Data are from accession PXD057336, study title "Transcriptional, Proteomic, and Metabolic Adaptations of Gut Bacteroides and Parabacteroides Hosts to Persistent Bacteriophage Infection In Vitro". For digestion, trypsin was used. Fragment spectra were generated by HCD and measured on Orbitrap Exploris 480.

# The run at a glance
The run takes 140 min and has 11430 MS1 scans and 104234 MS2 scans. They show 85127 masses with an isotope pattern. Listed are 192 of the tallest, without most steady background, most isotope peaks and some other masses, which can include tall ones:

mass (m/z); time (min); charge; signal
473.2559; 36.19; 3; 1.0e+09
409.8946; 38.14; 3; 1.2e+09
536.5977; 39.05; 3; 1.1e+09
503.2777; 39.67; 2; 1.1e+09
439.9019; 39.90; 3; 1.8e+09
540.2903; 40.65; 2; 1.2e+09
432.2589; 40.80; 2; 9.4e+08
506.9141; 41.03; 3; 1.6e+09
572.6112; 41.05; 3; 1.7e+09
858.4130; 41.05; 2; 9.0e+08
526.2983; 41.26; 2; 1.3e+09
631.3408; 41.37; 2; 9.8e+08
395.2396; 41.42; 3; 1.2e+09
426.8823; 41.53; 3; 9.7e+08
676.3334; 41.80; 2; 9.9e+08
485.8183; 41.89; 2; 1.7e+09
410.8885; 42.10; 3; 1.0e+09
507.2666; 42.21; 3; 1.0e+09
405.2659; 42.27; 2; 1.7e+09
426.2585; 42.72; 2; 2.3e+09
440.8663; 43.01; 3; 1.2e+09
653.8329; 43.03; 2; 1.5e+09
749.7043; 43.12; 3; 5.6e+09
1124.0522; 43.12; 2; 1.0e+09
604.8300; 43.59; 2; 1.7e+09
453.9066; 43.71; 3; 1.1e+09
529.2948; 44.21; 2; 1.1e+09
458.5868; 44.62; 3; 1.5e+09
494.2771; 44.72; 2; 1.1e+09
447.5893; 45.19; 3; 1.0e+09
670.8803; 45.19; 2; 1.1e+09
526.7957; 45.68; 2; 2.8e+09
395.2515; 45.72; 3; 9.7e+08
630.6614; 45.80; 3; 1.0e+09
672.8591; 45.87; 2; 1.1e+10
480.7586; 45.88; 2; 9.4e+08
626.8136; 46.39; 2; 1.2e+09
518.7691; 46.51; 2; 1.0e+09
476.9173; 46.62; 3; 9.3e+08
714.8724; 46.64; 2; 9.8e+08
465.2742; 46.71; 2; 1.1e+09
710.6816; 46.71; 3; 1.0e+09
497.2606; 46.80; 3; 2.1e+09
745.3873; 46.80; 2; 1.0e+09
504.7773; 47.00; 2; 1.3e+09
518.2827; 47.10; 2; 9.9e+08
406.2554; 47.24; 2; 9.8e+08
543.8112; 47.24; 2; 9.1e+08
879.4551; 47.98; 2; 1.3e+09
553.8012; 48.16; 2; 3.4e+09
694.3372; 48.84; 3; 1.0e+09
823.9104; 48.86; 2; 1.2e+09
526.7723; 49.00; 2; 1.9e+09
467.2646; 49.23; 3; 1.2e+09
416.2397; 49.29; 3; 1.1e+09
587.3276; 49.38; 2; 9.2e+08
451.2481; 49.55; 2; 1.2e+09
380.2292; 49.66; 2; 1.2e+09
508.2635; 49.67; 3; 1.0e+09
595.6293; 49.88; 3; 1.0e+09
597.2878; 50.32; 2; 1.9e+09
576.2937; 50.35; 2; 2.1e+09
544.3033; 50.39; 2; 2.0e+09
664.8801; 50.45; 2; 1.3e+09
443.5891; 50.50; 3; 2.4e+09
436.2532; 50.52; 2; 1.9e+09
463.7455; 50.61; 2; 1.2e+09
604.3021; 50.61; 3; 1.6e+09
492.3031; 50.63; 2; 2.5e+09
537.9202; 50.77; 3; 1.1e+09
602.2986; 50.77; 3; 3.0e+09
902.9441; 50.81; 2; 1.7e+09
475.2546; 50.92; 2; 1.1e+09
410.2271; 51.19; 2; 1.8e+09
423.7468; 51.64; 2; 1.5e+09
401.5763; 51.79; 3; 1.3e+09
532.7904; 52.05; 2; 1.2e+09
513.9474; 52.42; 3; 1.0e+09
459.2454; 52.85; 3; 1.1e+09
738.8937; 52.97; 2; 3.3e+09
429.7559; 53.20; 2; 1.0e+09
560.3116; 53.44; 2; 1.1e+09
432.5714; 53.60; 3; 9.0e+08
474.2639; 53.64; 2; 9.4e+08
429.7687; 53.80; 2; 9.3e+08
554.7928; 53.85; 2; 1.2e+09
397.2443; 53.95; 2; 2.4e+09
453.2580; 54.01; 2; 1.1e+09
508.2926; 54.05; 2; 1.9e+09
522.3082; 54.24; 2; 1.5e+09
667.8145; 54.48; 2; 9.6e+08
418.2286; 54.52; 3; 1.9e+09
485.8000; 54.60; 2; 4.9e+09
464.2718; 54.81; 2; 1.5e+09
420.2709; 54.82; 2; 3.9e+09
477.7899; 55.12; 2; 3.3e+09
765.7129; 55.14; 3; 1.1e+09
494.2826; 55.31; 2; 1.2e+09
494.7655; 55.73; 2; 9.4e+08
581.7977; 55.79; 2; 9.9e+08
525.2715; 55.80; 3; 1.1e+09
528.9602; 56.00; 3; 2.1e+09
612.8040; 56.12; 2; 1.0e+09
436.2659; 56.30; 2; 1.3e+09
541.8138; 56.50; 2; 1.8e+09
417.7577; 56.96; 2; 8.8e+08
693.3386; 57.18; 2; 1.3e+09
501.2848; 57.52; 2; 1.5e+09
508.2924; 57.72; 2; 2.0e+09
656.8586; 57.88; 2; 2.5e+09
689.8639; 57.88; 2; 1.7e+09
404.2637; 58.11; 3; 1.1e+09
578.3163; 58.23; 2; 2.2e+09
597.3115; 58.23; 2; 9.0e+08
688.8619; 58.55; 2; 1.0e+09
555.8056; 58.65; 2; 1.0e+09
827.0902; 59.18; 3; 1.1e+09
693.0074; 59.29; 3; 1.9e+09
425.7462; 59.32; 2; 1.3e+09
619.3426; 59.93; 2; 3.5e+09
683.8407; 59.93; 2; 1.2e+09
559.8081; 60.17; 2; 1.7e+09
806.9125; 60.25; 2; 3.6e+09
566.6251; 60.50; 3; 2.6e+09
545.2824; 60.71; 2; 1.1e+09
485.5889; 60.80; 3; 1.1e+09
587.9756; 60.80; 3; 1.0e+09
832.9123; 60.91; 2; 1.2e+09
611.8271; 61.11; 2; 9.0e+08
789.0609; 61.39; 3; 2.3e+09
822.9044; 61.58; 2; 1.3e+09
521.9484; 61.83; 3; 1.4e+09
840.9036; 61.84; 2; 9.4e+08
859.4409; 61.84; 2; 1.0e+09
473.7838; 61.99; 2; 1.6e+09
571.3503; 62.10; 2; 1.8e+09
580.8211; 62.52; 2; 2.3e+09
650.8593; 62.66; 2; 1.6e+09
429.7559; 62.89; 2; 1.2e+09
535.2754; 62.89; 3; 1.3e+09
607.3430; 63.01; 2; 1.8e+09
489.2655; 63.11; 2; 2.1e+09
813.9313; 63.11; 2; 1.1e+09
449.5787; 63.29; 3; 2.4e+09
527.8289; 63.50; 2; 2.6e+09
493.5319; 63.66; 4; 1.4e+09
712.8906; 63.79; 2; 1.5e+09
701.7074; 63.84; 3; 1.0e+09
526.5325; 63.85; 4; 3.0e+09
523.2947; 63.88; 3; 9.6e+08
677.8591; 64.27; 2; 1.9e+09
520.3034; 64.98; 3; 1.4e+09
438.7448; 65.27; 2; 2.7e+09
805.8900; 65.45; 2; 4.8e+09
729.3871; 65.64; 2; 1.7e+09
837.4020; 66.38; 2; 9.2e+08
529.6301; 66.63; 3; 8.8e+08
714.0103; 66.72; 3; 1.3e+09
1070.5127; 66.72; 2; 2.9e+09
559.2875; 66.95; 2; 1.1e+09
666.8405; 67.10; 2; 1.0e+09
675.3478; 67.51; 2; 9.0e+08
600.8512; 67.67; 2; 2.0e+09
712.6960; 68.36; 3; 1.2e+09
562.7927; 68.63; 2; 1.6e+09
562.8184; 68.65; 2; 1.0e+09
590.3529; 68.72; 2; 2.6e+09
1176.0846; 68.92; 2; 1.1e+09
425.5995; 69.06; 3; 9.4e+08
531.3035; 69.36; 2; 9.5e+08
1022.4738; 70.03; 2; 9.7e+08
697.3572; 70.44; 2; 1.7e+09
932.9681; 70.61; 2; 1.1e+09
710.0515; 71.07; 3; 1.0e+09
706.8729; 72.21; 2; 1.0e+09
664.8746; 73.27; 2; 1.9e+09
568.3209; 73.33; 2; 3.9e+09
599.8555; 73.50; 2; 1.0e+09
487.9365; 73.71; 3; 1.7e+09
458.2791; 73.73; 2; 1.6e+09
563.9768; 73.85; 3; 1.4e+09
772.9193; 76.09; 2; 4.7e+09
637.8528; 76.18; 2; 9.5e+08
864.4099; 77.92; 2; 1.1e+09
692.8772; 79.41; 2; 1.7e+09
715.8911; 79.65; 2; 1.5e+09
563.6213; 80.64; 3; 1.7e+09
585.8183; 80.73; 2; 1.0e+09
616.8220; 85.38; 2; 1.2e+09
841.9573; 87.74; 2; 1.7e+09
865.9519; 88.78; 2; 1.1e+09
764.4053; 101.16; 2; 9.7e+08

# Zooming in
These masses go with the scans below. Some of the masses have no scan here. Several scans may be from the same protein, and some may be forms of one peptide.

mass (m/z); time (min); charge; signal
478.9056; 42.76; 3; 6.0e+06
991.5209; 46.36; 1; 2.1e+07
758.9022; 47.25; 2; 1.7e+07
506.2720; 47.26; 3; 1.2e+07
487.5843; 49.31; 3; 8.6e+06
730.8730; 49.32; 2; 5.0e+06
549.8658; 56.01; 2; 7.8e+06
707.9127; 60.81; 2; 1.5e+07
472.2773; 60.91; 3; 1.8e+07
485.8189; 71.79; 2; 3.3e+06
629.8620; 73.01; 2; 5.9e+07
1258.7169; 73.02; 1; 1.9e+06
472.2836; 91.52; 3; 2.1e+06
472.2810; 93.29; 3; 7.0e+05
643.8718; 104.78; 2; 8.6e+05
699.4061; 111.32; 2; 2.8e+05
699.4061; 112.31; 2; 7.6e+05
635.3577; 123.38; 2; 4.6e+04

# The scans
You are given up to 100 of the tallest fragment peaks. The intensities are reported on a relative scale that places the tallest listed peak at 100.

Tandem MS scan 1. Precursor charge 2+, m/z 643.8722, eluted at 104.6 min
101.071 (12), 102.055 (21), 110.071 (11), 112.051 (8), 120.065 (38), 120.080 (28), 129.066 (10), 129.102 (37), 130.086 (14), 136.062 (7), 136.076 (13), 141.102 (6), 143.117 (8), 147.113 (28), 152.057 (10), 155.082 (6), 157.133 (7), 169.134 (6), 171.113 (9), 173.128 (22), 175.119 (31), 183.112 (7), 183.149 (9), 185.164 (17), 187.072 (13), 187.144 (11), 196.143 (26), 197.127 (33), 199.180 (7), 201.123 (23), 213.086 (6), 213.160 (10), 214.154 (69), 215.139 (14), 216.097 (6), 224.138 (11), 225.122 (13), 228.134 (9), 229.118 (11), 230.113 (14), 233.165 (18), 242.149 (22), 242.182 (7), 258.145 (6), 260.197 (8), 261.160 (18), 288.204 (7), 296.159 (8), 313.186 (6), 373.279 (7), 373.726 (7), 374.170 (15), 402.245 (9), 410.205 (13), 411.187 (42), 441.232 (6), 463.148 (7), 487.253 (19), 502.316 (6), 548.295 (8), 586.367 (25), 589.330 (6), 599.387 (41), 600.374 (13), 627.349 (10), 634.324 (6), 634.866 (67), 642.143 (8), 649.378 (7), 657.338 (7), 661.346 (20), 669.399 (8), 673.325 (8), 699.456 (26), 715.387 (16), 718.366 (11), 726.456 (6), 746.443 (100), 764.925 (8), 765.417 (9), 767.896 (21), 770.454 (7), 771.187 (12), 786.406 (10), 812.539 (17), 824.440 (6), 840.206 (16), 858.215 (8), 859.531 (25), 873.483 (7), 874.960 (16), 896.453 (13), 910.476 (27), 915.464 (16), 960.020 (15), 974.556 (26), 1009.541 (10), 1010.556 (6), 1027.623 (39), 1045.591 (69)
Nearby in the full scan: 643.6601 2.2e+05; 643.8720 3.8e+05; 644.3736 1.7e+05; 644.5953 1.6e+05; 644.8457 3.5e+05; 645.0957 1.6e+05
Interpretation: QIADLPFELLK
Match probability: 99%
Peak identities:
ion	m/z
a1	101.071
Imm-E	102.055
Imm-F	120.080
y1-18	129.102
y1-17	130.086
y1	147.113
a2	214.154
b2-18	224.138
b2-17	225.122
b2	242.149
y2	260.197
b3-17	296.159
b3	313.186
y3	373.279
y6^2+	373.726
internal-PFE	374.170
b4-18	410.205
b4-17	411.187
internal-LPFE	487.253
parent-18^2+	634.866
y6	746.443
y7	859.531
b8-18	896.453
y8	974.556
b9-18	1009.541
y9	1045.591
Probably co-isolated: IFSQLIGQLIR [z=2] - y1 175.119, b2 261.160, y2 288.204, y5 586.367, b5 589.330, y7 812.539, y9 1027.623

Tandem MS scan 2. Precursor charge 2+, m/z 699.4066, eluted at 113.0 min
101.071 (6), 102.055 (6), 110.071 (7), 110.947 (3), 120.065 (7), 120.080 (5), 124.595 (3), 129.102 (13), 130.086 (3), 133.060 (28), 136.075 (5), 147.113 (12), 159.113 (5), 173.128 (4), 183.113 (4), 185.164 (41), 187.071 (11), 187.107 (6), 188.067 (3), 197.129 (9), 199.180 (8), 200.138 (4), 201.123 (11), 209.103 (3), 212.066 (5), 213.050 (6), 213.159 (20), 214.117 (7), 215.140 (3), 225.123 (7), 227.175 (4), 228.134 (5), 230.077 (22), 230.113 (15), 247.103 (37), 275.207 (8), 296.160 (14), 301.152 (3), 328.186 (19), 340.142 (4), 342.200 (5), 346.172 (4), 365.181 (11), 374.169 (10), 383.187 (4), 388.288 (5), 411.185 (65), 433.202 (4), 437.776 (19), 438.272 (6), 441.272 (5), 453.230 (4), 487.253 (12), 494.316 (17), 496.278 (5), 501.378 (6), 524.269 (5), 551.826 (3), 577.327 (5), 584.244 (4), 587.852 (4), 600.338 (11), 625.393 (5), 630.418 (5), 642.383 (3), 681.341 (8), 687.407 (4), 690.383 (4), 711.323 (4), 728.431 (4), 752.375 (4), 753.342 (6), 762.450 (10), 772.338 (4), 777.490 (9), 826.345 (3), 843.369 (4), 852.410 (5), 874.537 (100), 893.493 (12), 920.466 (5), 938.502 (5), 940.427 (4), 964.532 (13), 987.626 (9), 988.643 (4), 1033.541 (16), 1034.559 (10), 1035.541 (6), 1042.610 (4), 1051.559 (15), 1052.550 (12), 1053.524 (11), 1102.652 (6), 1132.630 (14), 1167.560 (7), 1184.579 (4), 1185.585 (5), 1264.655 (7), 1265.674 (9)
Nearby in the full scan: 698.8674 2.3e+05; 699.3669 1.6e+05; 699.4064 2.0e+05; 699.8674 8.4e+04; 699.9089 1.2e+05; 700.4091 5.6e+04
Interpretation: (-17.03)-QIADLPFELLKK
Match probability: 99%
Peak identities:
ion	m/z
Imm-Q	101.071
Imm-E	102.055
Imm-F	120.080
y1-18	129.102
y1-17	130.086
y1	147.113
a2	197.129
b2	225.123
y2	275.207
b3	296.160
internal-PFE	374.169
y3	388.288
b4	411.185
y7^2+	437.776
internal-LPFE	487.253
y8^2+	494.316
a5	496.278
y4	501.378
b5	524.269
y9^2+	551.826
internal-PFELL	600.338
y5	630.418
internal-PFELLK	728.431
y6	777.490
y7	874.537
y8	987.626
y9	1102.652
Probably co-isolated: VLDLIAHMASVNN [z=2] - y1 133.060, b2 213.159, y2 247.103, b3 328.186, y3 346.172, y4 433.202, b4 441.272, b6 625.393, b7 762.450, y7 772.338, b8 893.493, b9 964.532, b10 1051.559

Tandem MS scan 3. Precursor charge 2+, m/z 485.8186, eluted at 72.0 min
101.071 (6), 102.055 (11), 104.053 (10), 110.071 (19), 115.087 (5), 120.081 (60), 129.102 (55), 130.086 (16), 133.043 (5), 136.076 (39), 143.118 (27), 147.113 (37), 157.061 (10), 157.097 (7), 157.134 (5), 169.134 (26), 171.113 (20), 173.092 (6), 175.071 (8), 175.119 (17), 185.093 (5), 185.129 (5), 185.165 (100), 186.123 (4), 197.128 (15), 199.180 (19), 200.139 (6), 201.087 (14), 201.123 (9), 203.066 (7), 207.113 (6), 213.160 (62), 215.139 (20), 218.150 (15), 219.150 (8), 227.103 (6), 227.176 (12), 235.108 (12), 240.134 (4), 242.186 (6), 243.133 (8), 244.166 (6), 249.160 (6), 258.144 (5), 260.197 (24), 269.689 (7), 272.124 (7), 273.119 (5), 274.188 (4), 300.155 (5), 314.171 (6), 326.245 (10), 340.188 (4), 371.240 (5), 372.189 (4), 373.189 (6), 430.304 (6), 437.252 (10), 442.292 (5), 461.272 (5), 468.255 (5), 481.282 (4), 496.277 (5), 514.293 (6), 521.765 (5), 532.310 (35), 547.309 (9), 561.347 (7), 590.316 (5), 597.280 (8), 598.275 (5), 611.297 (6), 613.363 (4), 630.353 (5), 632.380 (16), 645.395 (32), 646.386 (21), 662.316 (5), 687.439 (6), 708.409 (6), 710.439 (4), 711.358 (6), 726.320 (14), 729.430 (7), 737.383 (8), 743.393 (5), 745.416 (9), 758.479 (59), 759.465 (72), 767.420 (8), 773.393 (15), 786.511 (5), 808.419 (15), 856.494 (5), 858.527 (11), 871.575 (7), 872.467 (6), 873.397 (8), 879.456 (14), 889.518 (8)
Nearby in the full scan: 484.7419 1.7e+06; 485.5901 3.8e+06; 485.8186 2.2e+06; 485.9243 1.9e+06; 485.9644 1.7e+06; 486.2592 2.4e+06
Interpretation: VLLLGSGALK
Match probability: 50%
Competing matches: VLILGSGALK (confidence 50%)
Mass alone cannot separate the I and L versions.
Peak identities under the best match:
ion	m/z
y1-18	129.102
y1-17	130.086
y1	147.113
a2	185.165
b2	213.160
y2-18	242.186
y6-17^2+	258.144
y2	260.197
internal-GSGA	273.119
b3	326.245
y6-18	514.293
y6	532.310
y7	645.395
y8	758.479
Probably co-isolated: VAELYAAFEKDAK [z=3] - b2 171.113, y2 218.150, b3 300.155, y4 461.272, y5 590.316, y6 737.383, y7 808.419, y8 879.456

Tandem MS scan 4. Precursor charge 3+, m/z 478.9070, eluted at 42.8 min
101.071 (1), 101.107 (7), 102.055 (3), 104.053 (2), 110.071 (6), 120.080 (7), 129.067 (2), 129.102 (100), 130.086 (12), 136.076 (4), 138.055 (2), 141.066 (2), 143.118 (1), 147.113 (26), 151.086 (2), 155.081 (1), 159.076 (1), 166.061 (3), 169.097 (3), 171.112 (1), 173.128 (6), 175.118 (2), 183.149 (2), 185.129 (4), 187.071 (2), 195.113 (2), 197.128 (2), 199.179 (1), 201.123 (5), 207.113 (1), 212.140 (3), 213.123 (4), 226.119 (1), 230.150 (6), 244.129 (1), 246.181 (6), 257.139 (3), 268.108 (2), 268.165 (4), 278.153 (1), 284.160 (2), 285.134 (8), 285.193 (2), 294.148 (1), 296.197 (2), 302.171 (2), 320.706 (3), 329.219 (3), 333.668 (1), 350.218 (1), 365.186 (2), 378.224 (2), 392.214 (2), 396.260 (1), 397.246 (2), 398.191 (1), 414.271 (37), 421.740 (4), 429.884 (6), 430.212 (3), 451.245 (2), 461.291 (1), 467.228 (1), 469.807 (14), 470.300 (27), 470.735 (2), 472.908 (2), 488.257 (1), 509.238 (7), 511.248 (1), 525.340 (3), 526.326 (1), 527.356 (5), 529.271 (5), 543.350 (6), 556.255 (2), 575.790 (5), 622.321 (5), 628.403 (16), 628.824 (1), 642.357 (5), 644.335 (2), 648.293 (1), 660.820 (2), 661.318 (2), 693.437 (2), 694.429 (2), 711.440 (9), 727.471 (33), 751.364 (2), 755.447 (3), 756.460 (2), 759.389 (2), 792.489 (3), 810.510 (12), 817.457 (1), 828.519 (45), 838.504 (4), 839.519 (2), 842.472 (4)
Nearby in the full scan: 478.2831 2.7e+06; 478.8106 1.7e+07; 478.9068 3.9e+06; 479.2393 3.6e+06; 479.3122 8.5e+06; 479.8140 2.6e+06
Interpretation: FHGVDKELGSSMK
Match probability: 99%
Peak identities:
ion	m/z
Imm-K	101.107
Imm-E	102.055
Imm-M	104.053
Imm-H	110.071
Imm-F	120.080
y1-18	129.102
y1-17	130.086
y1	147.113
a2	257.139
y2	278.153
b2	285.134
b6-18^2+	333.668
y3	365.186
b7-18^2+	398.191
y12^3+	429.884
y5	509.238
b5	556.255
y11^2+	575.790
y6	622.321
y7	751.364
Probably co-isolated: KTVTIPAVK [z=2] - b2 230.150, y2 246.181, b3 329.219, y4 414.271, y5 527.356, b5 543.350, y6 628.403, b7 711.440, y7 727.471, b8 810.510, y8 828.519

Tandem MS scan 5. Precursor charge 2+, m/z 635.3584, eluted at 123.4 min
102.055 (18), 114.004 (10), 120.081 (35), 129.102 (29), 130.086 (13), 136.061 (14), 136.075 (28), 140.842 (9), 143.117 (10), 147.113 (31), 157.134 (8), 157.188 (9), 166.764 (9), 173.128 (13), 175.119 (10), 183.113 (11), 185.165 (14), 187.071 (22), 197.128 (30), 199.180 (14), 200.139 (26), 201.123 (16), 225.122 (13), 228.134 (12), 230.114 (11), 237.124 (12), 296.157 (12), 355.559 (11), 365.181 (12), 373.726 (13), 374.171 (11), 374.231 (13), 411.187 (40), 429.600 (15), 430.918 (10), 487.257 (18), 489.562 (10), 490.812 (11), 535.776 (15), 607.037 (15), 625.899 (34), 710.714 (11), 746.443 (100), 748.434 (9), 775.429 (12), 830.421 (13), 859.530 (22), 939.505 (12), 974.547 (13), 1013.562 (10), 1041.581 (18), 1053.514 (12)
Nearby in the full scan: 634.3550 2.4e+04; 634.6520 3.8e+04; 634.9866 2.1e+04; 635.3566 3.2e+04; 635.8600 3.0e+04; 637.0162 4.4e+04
Relative to scan 1, the neutral mass is about 17.03 Da lighter. Recurring here: that scan's y1, y6, y6^2+, y7 and y8. Moved by the same mass: scan 1's b2 to 225.122, b3 to 296.157.
Interpretation: (-17.03)-QIADLPFELLK
Match probability: 99%
Peak identities:
ion	m/z
Imm-E	102.055
Imm-F	120.081
y1-18	129.102
y1-17	130.086
y1	147.113
a2	197.128
b2	225.122
b3	296.157
y6^2+	373.726
internal-PFE	374.171
b4	411.187
internal-LPFE	487.257
y6	746.443
y7	859.530
y8	974.547

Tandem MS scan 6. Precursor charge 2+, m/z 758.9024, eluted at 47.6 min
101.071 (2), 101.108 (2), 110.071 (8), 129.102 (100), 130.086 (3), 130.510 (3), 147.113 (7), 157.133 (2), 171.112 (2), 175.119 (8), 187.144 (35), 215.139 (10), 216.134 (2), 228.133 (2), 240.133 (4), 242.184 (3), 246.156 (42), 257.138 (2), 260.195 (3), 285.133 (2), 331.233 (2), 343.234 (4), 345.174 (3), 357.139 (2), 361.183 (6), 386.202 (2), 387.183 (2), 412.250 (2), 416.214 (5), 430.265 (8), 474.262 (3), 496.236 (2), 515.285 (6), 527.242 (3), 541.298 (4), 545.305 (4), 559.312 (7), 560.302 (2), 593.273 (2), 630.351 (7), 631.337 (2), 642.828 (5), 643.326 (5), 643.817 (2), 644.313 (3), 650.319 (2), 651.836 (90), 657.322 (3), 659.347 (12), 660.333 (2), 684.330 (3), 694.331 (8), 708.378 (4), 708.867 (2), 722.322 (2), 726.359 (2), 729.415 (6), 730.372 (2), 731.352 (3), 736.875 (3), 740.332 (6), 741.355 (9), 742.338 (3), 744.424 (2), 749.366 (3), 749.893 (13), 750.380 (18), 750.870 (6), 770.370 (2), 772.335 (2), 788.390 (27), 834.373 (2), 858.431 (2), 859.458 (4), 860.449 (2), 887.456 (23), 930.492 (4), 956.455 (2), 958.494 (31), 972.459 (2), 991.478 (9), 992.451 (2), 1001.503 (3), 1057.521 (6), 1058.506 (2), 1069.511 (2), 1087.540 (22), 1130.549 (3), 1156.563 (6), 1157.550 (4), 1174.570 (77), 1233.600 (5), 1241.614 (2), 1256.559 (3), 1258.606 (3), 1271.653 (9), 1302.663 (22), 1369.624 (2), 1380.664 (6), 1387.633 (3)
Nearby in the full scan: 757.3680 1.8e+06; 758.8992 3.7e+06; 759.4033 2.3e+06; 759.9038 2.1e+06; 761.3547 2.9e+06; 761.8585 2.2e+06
Interpretation: TIKSEAVENAIDAR
Match probability: 99%
Peak identities:
ion	m/z
Imm-K	101.108
internal-AV	171.112
y1	175.119
a2	187.144
b2	215.139
internal-KS	216.134
internal-IK	242.184
y2	246.156
b3	343.234
internal-KSE	345.174
y3	361.183
internal-KSEA	416.214
b4	430.265
y4	474.262
b5-18	541.298
y5	545.305
b5	559.312
b6	630.351
y12-18^2+	642.828
y12-17^2+	643.326
y12^2+	651.836
y6	659.347
y13^2+	708.378
b7	729.415
parent-18^2+	749.893
y7	788.390
y8	887.456
y9	958.494
y10	1087.540
y11-18	1156.563
y11-17	1157.550
y11	1174.570
b12	1271.653
y12	1302.663

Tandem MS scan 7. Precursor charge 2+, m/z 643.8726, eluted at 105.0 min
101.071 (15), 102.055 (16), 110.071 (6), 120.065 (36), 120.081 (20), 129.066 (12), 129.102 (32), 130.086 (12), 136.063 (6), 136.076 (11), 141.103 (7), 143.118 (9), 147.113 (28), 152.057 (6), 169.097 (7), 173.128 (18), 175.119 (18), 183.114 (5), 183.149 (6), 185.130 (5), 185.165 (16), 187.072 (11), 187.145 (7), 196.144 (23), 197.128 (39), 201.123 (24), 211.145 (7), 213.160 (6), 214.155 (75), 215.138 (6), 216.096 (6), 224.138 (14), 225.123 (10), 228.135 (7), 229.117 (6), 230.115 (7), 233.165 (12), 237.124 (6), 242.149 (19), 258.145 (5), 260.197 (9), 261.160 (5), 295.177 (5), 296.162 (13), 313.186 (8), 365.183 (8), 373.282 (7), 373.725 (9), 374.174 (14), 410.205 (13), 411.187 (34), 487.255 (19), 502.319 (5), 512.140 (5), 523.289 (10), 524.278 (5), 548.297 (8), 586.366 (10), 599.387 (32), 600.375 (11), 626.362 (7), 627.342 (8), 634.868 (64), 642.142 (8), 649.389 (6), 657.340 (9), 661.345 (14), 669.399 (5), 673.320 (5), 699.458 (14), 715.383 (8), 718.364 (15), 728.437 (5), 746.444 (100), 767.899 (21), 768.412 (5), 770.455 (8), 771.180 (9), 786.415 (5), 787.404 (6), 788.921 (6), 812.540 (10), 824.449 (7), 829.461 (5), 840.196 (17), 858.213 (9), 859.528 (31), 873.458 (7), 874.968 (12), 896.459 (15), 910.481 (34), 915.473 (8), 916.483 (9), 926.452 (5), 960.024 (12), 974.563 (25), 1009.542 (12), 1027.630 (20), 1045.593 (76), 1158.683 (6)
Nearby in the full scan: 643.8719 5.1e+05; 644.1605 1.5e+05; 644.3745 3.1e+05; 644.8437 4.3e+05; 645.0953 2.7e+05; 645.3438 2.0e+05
The same precursor as scan 1 and at about the same time. The peaks in common include scan 1's y1, y2, y3, y6, y6^2+, y7, y8 and y9.
Interpretation: QIADLPFELLK
Match probability: 99%
Peak identities:
ion	m/z
a1	101.071
Imm-E	102.055
Imm-F	120.081
y1-18	129.102
y1-17	130.086
y1	147.113
internal-LP-28	183.149
internal-IA	185.130
internal-AD	187.072
internal-DL-28	201.123
internal-LP	211.145
a2	214.155
b2-18	224.138
b2-17	225.123
internal-DL	229.117
b2	242.149
y2	260.197
b3-18	295.177
b3-17	296.162
b3	313.186
y3	373.282
y6^2+	373.725
b4-18	410.205
b4-17	411.187
internal-LPFE	487.255
y4	502.319
b5-18	523.289
parent-18^2+	634.868
y5	649.389
y6-18	728.437
y6	746.444
y7	859.528
b8-18	896.459
y8	974.563
b9-18	1009.542
y9	1045.593
y10	1158.683

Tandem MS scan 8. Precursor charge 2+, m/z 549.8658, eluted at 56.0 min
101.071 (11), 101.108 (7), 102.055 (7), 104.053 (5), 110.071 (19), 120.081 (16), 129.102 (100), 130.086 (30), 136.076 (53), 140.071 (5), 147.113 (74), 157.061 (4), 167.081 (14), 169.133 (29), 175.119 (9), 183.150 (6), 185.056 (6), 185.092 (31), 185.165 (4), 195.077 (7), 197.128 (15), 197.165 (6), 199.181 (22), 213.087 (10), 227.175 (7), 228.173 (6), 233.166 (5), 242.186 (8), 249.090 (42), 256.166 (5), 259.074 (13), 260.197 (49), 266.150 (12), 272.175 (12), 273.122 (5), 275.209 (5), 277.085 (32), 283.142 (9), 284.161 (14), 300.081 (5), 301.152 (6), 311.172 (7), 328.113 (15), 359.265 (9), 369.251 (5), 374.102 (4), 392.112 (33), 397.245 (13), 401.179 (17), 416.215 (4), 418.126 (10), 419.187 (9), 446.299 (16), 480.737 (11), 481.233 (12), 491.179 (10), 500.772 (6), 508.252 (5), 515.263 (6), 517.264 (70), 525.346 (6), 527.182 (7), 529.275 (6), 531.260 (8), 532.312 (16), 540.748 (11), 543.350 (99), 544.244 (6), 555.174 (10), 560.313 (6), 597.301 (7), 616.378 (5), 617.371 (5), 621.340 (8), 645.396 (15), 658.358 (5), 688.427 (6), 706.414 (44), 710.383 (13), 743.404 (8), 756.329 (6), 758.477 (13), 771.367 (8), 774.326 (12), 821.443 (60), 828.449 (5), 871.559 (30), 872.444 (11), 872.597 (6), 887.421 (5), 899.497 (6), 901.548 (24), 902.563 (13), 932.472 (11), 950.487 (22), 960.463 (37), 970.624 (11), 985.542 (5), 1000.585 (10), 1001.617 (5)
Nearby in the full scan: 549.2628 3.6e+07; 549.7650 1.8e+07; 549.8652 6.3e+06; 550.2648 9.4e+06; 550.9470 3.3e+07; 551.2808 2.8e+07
Interpretation: KVLLLGSGALK
Match probability: 50%
Competing matches: KVLILGSGALK (confidence 50%)
Mass alone cannot separate the I and L versions.
Peak identities under the best match:
ion	m/z
a1	101.108
y1-18	129.102
y1-17	130.086
y1	147.113
b2	228.173
y2-18	242.186
y2	260.197
b5-18^2+	275.209
y6	532.312
y7	645.396
y8	758.477
y9	871.559
y10	970.624
Probably co-isolated: M(+15.99)EDYPSVLK [z=2] - b2 277.085, y3 359.265, b3 392.112, y4 446.299, y5 543.350, b4 555.174, y6 706.414, y7 821.443, y8 950.487

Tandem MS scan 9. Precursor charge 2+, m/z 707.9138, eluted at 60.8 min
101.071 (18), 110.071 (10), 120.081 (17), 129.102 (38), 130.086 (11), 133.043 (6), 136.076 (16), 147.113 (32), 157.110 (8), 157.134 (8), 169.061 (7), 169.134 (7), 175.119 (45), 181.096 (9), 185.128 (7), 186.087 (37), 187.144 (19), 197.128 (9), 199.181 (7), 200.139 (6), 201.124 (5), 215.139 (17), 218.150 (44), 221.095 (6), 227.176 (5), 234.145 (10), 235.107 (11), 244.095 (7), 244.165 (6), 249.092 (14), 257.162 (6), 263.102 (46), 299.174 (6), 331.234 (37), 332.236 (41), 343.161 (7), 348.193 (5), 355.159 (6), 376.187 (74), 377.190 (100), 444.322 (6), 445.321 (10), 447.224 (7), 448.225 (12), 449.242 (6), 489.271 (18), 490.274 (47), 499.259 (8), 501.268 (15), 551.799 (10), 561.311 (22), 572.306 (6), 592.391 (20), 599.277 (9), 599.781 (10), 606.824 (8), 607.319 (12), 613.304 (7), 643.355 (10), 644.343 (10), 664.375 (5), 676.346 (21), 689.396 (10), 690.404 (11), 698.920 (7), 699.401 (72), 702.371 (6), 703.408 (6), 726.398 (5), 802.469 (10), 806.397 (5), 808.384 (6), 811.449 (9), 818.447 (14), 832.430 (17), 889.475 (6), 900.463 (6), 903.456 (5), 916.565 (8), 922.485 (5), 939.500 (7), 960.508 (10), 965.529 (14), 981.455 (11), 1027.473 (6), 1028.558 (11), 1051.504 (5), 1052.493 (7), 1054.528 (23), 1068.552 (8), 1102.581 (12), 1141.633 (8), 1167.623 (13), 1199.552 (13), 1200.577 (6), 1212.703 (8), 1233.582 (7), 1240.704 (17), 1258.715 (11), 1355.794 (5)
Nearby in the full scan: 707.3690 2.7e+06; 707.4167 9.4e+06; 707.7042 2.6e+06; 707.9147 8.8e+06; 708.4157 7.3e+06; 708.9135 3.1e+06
Interpretation: RAAAELGYPVIVR
Match probability: 99%
Peak identities:
ion	m/z
Imm-Y	136.076
y1-18	157.110
y1	175.119
y2-17	257.162
b5	499.259
parent-17^2+	699.401
b8	832.430
y8	916.565
b10	1028.558
b11	1141.633
a12	1212.703
b12	1240.704
y12	1258.715

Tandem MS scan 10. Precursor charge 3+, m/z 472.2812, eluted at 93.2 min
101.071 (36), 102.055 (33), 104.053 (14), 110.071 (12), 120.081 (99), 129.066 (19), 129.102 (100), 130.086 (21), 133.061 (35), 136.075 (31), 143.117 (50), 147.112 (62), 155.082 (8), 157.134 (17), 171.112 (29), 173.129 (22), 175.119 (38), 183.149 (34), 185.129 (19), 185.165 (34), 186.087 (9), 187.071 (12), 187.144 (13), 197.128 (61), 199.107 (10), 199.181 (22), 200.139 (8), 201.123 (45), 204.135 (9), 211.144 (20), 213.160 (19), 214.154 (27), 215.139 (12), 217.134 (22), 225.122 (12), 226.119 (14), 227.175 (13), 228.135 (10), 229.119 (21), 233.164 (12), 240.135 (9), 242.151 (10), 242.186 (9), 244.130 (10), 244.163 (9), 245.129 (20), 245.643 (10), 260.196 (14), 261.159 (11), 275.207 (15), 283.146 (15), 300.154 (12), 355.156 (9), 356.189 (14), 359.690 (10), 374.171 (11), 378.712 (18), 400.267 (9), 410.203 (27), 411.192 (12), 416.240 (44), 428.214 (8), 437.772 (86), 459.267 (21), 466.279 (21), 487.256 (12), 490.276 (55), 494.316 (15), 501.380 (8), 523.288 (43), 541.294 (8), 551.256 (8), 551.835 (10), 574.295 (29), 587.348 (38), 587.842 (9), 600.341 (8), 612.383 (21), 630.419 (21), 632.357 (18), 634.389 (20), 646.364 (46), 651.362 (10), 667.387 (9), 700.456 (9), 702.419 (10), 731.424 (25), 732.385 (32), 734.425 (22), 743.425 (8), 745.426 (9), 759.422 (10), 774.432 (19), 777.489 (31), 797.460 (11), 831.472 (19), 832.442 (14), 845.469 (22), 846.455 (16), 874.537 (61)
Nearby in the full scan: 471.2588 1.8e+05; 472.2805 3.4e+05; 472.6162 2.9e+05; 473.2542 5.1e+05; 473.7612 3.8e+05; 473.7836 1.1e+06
Against scan 2, the neutral mass is about 17.02 Da heavier. Recurring here: that scan's y2, y4, y5, y6, y7, y7^2+, y8^2+ and y9^2+. Moved by the same mass: that scan's b2 to 242.151, b4 to 428.214, b5 to 541.294.
Interpretation: QIADLPFELLKK
Match probability: 99%
Peak identities:
ion	m/z
a1	101.071
Imm-E	102.055
Imm-F	120.081
y1-18	129.102
y1-17	130.086
y1	147.112
a2	214.154
b2-17	225.122
b2	242.151
y2	275.207
internal-IAD	300.154
internal-PFE	374.171
b4-18	410.203
b4-17	411.192
b4	428.214
y7^2+	437.772
parent-18^3+	466.279
internal-LPFE	487.256
y8^2+	494.316
y4	501.380
b5-18	523.288
b5	541.294
y9^2+	551.835
y10^2+	587.348
internal-PFELL	600.341
y5	630.419
y6	777.489
y7	874.537

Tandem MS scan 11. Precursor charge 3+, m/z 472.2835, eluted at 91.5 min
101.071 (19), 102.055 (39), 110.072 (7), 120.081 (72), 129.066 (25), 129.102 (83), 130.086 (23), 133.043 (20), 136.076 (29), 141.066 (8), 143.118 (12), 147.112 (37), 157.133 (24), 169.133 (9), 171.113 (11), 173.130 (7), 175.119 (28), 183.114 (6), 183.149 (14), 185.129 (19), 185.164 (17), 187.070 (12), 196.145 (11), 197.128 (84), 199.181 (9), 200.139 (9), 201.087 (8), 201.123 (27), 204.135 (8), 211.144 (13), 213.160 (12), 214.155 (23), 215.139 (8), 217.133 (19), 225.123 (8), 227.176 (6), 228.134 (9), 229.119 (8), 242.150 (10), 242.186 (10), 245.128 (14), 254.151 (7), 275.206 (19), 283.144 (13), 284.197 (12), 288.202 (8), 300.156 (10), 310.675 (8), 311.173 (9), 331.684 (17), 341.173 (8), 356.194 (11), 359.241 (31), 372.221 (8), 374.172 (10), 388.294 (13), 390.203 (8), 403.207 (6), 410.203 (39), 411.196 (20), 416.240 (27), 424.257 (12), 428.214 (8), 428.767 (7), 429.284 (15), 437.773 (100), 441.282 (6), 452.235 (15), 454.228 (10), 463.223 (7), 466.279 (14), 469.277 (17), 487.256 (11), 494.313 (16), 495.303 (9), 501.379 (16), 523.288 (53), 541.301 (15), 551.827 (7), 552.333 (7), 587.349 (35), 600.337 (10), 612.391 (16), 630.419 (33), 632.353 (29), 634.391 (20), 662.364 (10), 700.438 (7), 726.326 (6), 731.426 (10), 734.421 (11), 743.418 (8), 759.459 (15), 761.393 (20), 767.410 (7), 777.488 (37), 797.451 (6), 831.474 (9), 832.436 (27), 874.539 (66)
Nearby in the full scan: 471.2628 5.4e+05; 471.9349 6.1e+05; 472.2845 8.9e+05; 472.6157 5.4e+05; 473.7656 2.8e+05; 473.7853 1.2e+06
Same precursor as scan 10, but 2 min earlier. Shared peaks include scan 10's y4, y5, y6, y7, y7^2+, y8^2+, y9^2+ and y10^2+.
Interpretation: QIADLPFELLKK
Match probability: 99%
Peak identities:
ion	m/z
a1	101.071
Imm-E	102.055
Imm-F	120.081
y1-18	129.102
y1-17	130.086
y1	147.112
a2	214.155
b2-17	225.123
b2	242.150
y2	275.206
internal-IAD	300.156
internal-PFE	374.172
y3	388.294
internal-FEL	390.203
b4-18	410.203
b4	428.214
y7-18^2+	428.767
y7^2+	437.773
parent-18^3+	466.279
internal-LPFE	487.256
y8^2+	494.313
y4	501.379
b5-18	523.288
b5	541.301
y9^2+	551.827
y9^2+ isotope	552.333
y10^2+	587.349
internal-PFELL	600.337
y5	630.419
b7-18	767.410
y6	777.488
y7	874.539
Probably co-isolated: LGANLLAEC(+57.02)LALR [z=3] - b2 171.113, y1 175.119, y2 288.202, b4 356.194, y3 359.241, b5 469.277, y5 632.353, y6 761.393, y7 832.436

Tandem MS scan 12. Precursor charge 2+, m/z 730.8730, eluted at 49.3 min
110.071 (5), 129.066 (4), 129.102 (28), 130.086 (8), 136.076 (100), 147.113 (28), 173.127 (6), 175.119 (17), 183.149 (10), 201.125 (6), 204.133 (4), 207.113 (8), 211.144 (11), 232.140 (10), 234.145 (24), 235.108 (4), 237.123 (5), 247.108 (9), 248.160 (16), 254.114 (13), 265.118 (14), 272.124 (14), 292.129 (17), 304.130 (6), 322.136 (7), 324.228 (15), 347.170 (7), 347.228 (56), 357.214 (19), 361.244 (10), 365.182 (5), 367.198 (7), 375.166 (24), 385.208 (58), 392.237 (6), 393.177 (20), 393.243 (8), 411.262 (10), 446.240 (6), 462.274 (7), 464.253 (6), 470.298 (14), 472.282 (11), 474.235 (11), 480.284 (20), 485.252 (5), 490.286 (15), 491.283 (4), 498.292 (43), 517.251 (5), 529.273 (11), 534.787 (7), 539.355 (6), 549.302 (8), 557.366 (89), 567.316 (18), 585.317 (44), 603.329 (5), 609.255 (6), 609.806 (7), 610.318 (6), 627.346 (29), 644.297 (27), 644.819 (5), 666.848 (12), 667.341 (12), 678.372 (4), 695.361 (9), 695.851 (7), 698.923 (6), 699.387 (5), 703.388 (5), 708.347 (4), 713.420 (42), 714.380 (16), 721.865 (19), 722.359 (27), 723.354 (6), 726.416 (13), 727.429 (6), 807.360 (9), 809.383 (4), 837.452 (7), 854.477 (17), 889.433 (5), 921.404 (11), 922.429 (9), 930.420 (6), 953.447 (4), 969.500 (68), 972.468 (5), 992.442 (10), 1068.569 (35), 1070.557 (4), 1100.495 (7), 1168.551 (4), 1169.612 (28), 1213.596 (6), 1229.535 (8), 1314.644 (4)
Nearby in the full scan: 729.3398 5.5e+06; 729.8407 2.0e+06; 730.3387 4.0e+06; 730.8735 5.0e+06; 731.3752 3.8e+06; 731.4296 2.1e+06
Interpretation: AGYTVDQVHELTK
Match probability: 99%
Peak identities:
ion	m/z
Imm-H	110.071
b2	129.066
y1-18	129.102
y1-17	130.086
Imm-Y	136.076
y1	147.113
internal-TV-28	173.127
internal-TV	201.125
internal-YT-28	237.123
internal-YT-18	247.108
y2	248.160
internal-YT	265.118
b3	292.129
y3	361.244
a4	365.182
b4-18	375.166
b4	393.177
y4-18	472.282
b5-18	474.235
y8^2+	485.252
y4	490.286
y9^2+	534.787
y10^2+	585.317
y5-17	610.318
y5	627.346
y11^2+	666.848
y12^2+	695.361
parent-18^2+	721.865
parent-17^2+	722.359
y6	726.416
y7-17	837.452
y7	854.477
b9-18	953.447
y8	969.500
y9	1068.569
b10	1100.495
y10	1169.612
b11	1213.596
b12	1314.644

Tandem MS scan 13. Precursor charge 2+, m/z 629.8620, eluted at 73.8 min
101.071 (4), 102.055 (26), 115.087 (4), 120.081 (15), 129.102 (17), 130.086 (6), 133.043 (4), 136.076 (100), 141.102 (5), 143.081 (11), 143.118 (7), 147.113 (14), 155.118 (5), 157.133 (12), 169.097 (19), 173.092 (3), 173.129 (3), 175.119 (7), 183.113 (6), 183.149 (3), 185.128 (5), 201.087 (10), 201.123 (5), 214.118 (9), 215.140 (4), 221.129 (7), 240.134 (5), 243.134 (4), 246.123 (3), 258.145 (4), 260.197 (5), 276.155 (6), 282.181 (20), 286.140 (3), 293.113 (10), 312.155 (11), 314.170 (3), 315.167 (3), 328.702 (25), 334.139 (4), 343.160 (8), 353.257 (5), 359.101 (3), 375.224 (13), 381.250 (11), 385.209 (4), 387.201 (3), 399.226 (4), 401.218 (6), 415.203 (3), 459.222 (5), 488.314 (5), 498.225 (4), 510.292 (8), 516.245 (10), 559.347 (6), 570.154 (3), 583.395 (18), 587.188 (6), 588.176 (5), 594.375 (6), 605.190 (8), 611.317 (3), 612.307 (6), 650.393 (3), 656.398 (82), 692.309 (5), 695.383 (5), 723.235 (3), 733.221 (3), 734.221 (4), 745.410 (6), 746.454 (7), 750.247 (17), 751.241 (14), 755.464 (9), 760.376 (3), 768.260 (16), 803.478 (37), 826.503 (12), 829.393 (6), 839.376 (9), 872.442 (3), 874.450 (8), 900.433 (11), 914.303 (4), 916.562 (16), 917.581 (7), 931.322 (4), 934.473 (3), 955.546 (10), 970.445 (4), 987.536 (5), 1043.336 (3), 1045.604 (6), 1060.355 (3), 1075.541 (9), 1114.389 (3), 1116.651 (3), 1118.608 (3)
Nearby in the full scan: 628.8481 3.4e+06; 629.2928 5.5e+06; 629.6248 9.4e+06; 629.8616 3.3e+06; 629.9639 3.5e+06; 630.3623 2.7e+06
Relative to scan 9, the neutral mass is about 156.10 Da lighter. Shared peaks include that scan's y1 and y8. Shifted by that mass: scan 9's b5 to 343.160 (b4 here).
Interpretation: AAAELGYPVIVR
Match probability: 99%
Peak identities:
ion	m/z
Imm-E	102.055
a2	115.087
Imm-Y	136.076
b2	143.081
y1	175.119
b3	214.118
internal-AEL	314.170
a4	315.167
b4	343.160
internal-AAEL	385.209
y5	583.395
y6	746.454
y7	803.478
y8	916.562
y9	1045.604
y10	1116.651
Probably co-isolated: ESC(+57.02)NNYYEAVPAIVEK [z=3] - y1 147.113, y2 276.155, y3 375.224, y5 559.347, y6 656.398, y7 755.464, b6 768.260, y8 826.503, b7 931.322, y9 955.546, y10 1118.608

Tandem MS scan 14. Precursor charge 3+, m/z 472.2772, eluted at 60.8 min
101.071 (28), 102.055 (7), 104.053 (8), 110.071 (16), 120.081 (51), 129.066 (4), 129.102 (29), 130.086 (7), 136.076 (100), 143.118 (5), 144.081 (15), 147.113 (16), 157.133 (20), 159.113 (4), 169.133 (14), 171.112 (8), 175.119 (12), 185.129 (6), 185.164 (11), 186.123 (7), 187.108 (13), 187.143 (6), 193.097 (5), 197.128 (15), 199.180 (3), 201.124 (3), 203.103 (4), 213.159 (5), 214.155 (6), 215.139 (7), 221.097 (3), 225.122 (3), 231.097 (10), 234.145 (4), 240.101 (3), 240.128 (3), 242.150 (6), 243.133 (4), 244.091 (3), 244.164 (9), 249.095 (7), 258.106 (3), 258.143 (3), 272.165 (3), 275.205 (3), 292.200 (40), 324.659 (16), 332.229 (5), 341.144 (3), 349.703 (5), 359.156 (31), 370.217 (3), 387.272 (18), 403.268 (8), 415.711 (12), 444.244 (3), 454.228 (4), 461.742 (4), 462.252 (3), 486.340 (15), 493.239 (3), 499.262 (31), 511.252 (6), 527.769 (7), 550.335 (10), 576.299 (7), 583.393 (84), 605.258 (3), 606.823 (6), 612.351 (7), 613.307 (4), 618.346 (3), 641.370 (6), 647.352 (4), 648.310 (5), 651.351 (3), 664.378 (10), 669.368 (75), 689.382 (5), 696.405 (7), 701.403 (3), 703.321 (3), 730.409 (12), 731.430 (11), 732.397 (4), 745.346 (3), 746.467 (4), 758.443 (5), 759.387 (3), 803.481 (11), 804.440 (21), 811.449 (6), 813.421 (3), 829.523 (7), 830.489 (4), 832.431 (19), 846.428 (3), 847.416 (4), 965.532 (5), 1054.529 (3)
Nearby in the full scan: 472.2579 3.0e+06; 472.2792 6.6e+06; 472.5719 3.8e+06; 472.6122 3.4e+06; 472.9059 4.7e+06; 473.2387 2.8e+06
Same neutral mass as scan 9, in a different charge state and at about the same time. Recurring here: that scan's b5, b8 and y1.
Interpretation: RAAAELGYPVIVR
Match probability: 99%
Peak identities:
ion	m/z
Imm-E	102.055
Imm-Y	136.076
y1	175.119
y5^2+	292.200
b4	370.217
y3	387.272
y4	486.340
b5	499.262
y5	583.393
b6	612.351
a7	641.370
b7-18	651.351
b7	669.368
y7	803.481
a8	804.440
b8	832.431
Probably co-isolated: M(+15.99)TIDQFNFAGKK [z=3] - y1 147.113, y3 332.229, y4 403.268, y5 550.335, b5 605.258, y6 664.378, y7 811.449, y9 1054.529

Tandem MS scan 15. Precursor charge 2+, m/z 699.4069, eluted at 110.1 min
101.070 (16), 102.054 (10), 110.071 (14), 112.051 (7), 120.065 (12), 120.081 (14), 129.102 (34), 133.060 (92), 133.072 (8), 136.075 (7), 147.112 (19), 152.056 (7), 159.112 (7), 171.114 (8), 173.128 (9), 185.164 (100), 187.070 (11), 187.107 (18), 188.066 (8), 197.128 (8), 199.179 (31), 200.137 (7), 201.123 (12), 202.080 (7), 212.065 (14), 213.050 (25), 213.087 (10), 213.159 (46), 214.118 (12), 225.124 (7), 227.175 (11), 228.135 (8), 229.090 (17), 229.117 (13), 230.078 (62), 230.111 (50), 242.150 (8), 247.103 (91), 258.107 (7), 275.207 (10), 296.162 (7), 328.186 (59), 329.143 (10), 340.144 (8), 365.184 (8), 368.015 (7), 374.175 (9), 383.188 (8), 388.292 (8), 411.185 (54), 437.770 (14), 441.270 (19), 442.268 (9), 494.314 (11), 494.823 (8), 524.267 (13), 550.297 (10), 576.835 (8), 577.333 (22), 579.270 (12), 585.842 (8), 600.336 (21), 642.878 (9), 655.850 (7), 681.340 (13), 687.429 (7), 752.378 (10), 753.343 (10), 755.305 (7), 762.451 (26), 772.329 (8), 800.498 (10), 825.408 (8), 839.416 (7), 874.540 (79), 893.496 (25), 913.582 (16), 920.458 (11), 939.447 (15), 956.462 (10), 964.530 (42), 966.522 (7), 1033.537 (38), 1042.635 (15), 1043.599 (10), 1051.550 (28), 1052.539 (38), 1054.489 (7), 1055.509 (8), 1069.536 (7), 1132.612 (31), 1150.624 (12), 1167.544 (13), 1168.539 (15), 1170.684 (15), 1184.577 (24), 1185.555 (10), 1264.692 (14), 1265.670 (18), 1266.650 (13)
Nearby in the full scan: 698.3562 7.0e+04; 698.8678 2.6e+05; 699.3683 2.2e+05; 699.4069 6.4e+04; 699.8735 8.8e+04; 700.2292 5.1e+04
The same precursor as scan 2, but 3 min earlier. The peaks in common include scan 2's b4, b5, y1, y2, y3, y7, y7^2+ and y8^2+.
Interpretation: (-17.03)-QIADLPFELLKK
Match probability: 90%
Peak identities:
ion	m/z
Imm-Q	101.070
Imm-E	102.054
Imm-F	120.081
y1-18	129.102
y1	147.112
a2	197.128
b2	225.124
y2	275.207
b3	296.162
y3	388.292
b4	411.185
y7^2+	437.770
y8^2+	494.314
b5	524.267
y7	874.540
Probably co-isolated: VLDLIAHMASVNN [z=2] - y1 133.060, b2 213.159, y2 247.103, b3 328.186, b4 441.270, b7 762.451, y9 956.462, b9 964.530, b10 1051.550, y10 1069.536, b11 1150.624, y11 1184.577

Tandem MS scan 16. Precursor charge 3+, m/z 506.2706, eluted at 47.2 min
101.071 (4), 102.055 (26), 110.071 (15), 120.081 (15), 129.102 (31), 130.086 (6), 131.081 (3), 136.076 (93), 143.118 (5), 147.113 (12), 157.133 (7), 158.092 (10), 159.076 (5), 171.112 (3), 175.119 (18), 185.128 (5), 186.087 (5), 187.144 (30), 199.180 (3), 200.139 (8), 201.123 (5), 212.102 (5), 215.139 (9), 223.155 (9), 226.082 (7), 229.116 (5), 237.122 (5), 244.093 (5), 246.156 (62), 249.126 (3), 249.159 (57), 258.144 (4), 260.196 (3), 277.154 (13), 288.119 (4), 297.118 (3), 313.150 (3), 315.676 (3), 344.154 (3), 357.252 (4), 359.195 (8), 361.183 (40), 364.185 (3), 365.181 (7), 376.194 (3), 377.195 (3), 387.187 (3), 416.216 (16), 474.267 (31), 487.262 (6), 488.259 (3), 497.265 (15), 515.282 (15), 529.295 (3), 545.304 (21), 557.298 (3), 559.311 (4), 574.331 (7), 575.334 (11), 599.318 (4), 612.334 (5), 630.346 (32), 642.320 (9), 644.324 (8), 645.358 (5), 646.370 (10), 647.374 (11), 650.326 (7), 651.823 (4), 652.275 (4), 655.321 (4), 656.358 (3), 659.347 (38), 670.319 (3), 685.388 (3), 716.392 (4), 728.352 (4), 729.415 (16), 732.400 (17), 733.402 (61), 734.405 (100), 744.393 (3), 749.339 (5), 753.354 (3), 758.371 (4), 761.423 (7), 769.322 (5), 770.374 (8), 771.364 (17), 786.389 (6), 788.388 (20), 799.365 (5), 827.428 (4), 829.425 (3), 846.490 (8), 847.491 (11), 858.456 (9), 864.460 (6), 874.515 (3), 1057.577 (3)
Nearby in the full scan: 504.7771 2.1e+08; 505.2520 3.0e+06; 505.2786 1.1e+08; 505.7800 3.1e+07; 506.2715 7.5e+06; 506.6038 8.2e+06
The same neutral mass as scan 6, in a different charge state and at about the same time. Shared peaks include that scan's b7, y1, y2, y3, y4, y5, y6 and y7.
Interpretation: TIKSEAVENAIDAR
Match probability: 99%
Peak identities:
ion	m/z
Imm-E	102.055
y1-17	158.092
y1	175.119
a2	187.144
b2	215.139
y2	246.156
internal-SEA	288.119
b6^2+	315.676
y3-17	344.154
y3	361.183
internal-SEAV	387.187
internal-KSEA	416.216
y4	474.267
y5	545.304
b5	559.311
b6-18	612.334
b6	630.346
y6-17	642.320
y6	659.347
b7	729.415
y7-18	770.374
y7-17	771.364
y7	788.388
b8	858.456
Probably co-isolated: YLSAVVNSR [z=2] - b2 277.154, b3 364.185, y3 376.194, y5 574.331, y7 732.400

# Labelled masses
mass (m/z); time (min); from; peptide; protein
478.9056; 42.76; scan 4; FHGVDKELGSSMK; carB
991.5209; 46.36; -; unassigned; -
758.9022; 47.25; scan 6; TIKSEAVENAIDAR; carB
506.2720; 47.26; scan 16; TIKSEAVENAIDAR; carB
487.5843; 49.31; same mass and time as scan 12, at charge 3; AGYTVDQVHELTK; carB
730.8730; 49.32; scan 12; AGYTVDQVHELTK; carB
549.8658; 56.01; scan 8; KVLLLGSGALK (I or L uncertain); carB
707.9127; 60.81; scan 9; RAAAELGYPVIVR; carB
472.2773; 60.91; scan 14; RAAAELGYPVIVR; carB
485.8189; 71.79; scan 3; VLLLGSGALK (I or L uncertain); carB
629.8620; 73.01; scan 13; AAAELGYPVIVR; carB
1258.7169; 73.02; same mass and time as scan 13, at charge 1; AAAELGYPVIVR; carB
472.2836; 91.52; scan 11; QIADLPFELLKK; carB
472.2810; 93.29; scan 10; QIADLPFELLKK; carB
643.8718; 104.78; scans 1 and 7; QIADLPFELLK; carB
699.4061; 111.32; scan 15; (-17.03)-QIADLPFELLKK; carB
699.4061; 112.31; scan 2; (-17.03)-QIADLPFELLKK; carB
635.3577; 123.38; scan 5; (-17.03)-QIADLPFELLK; carB

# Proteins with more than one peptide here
- Scans 1, 2, 3, 4, 5, 6, 7, 8, 9, 10, 11, 12, 13, 14, 15 and 16: 9 peptides of Carbamoyl-phosphate synthase (Glutamine-hydrolyzing) large subunit (carB, A0AAQ0LPE1, Bacteroides intestinalis). These scans cover residues 8-18, 142-168, 362-374, 436-448 and 476-487 of its 1077 residues.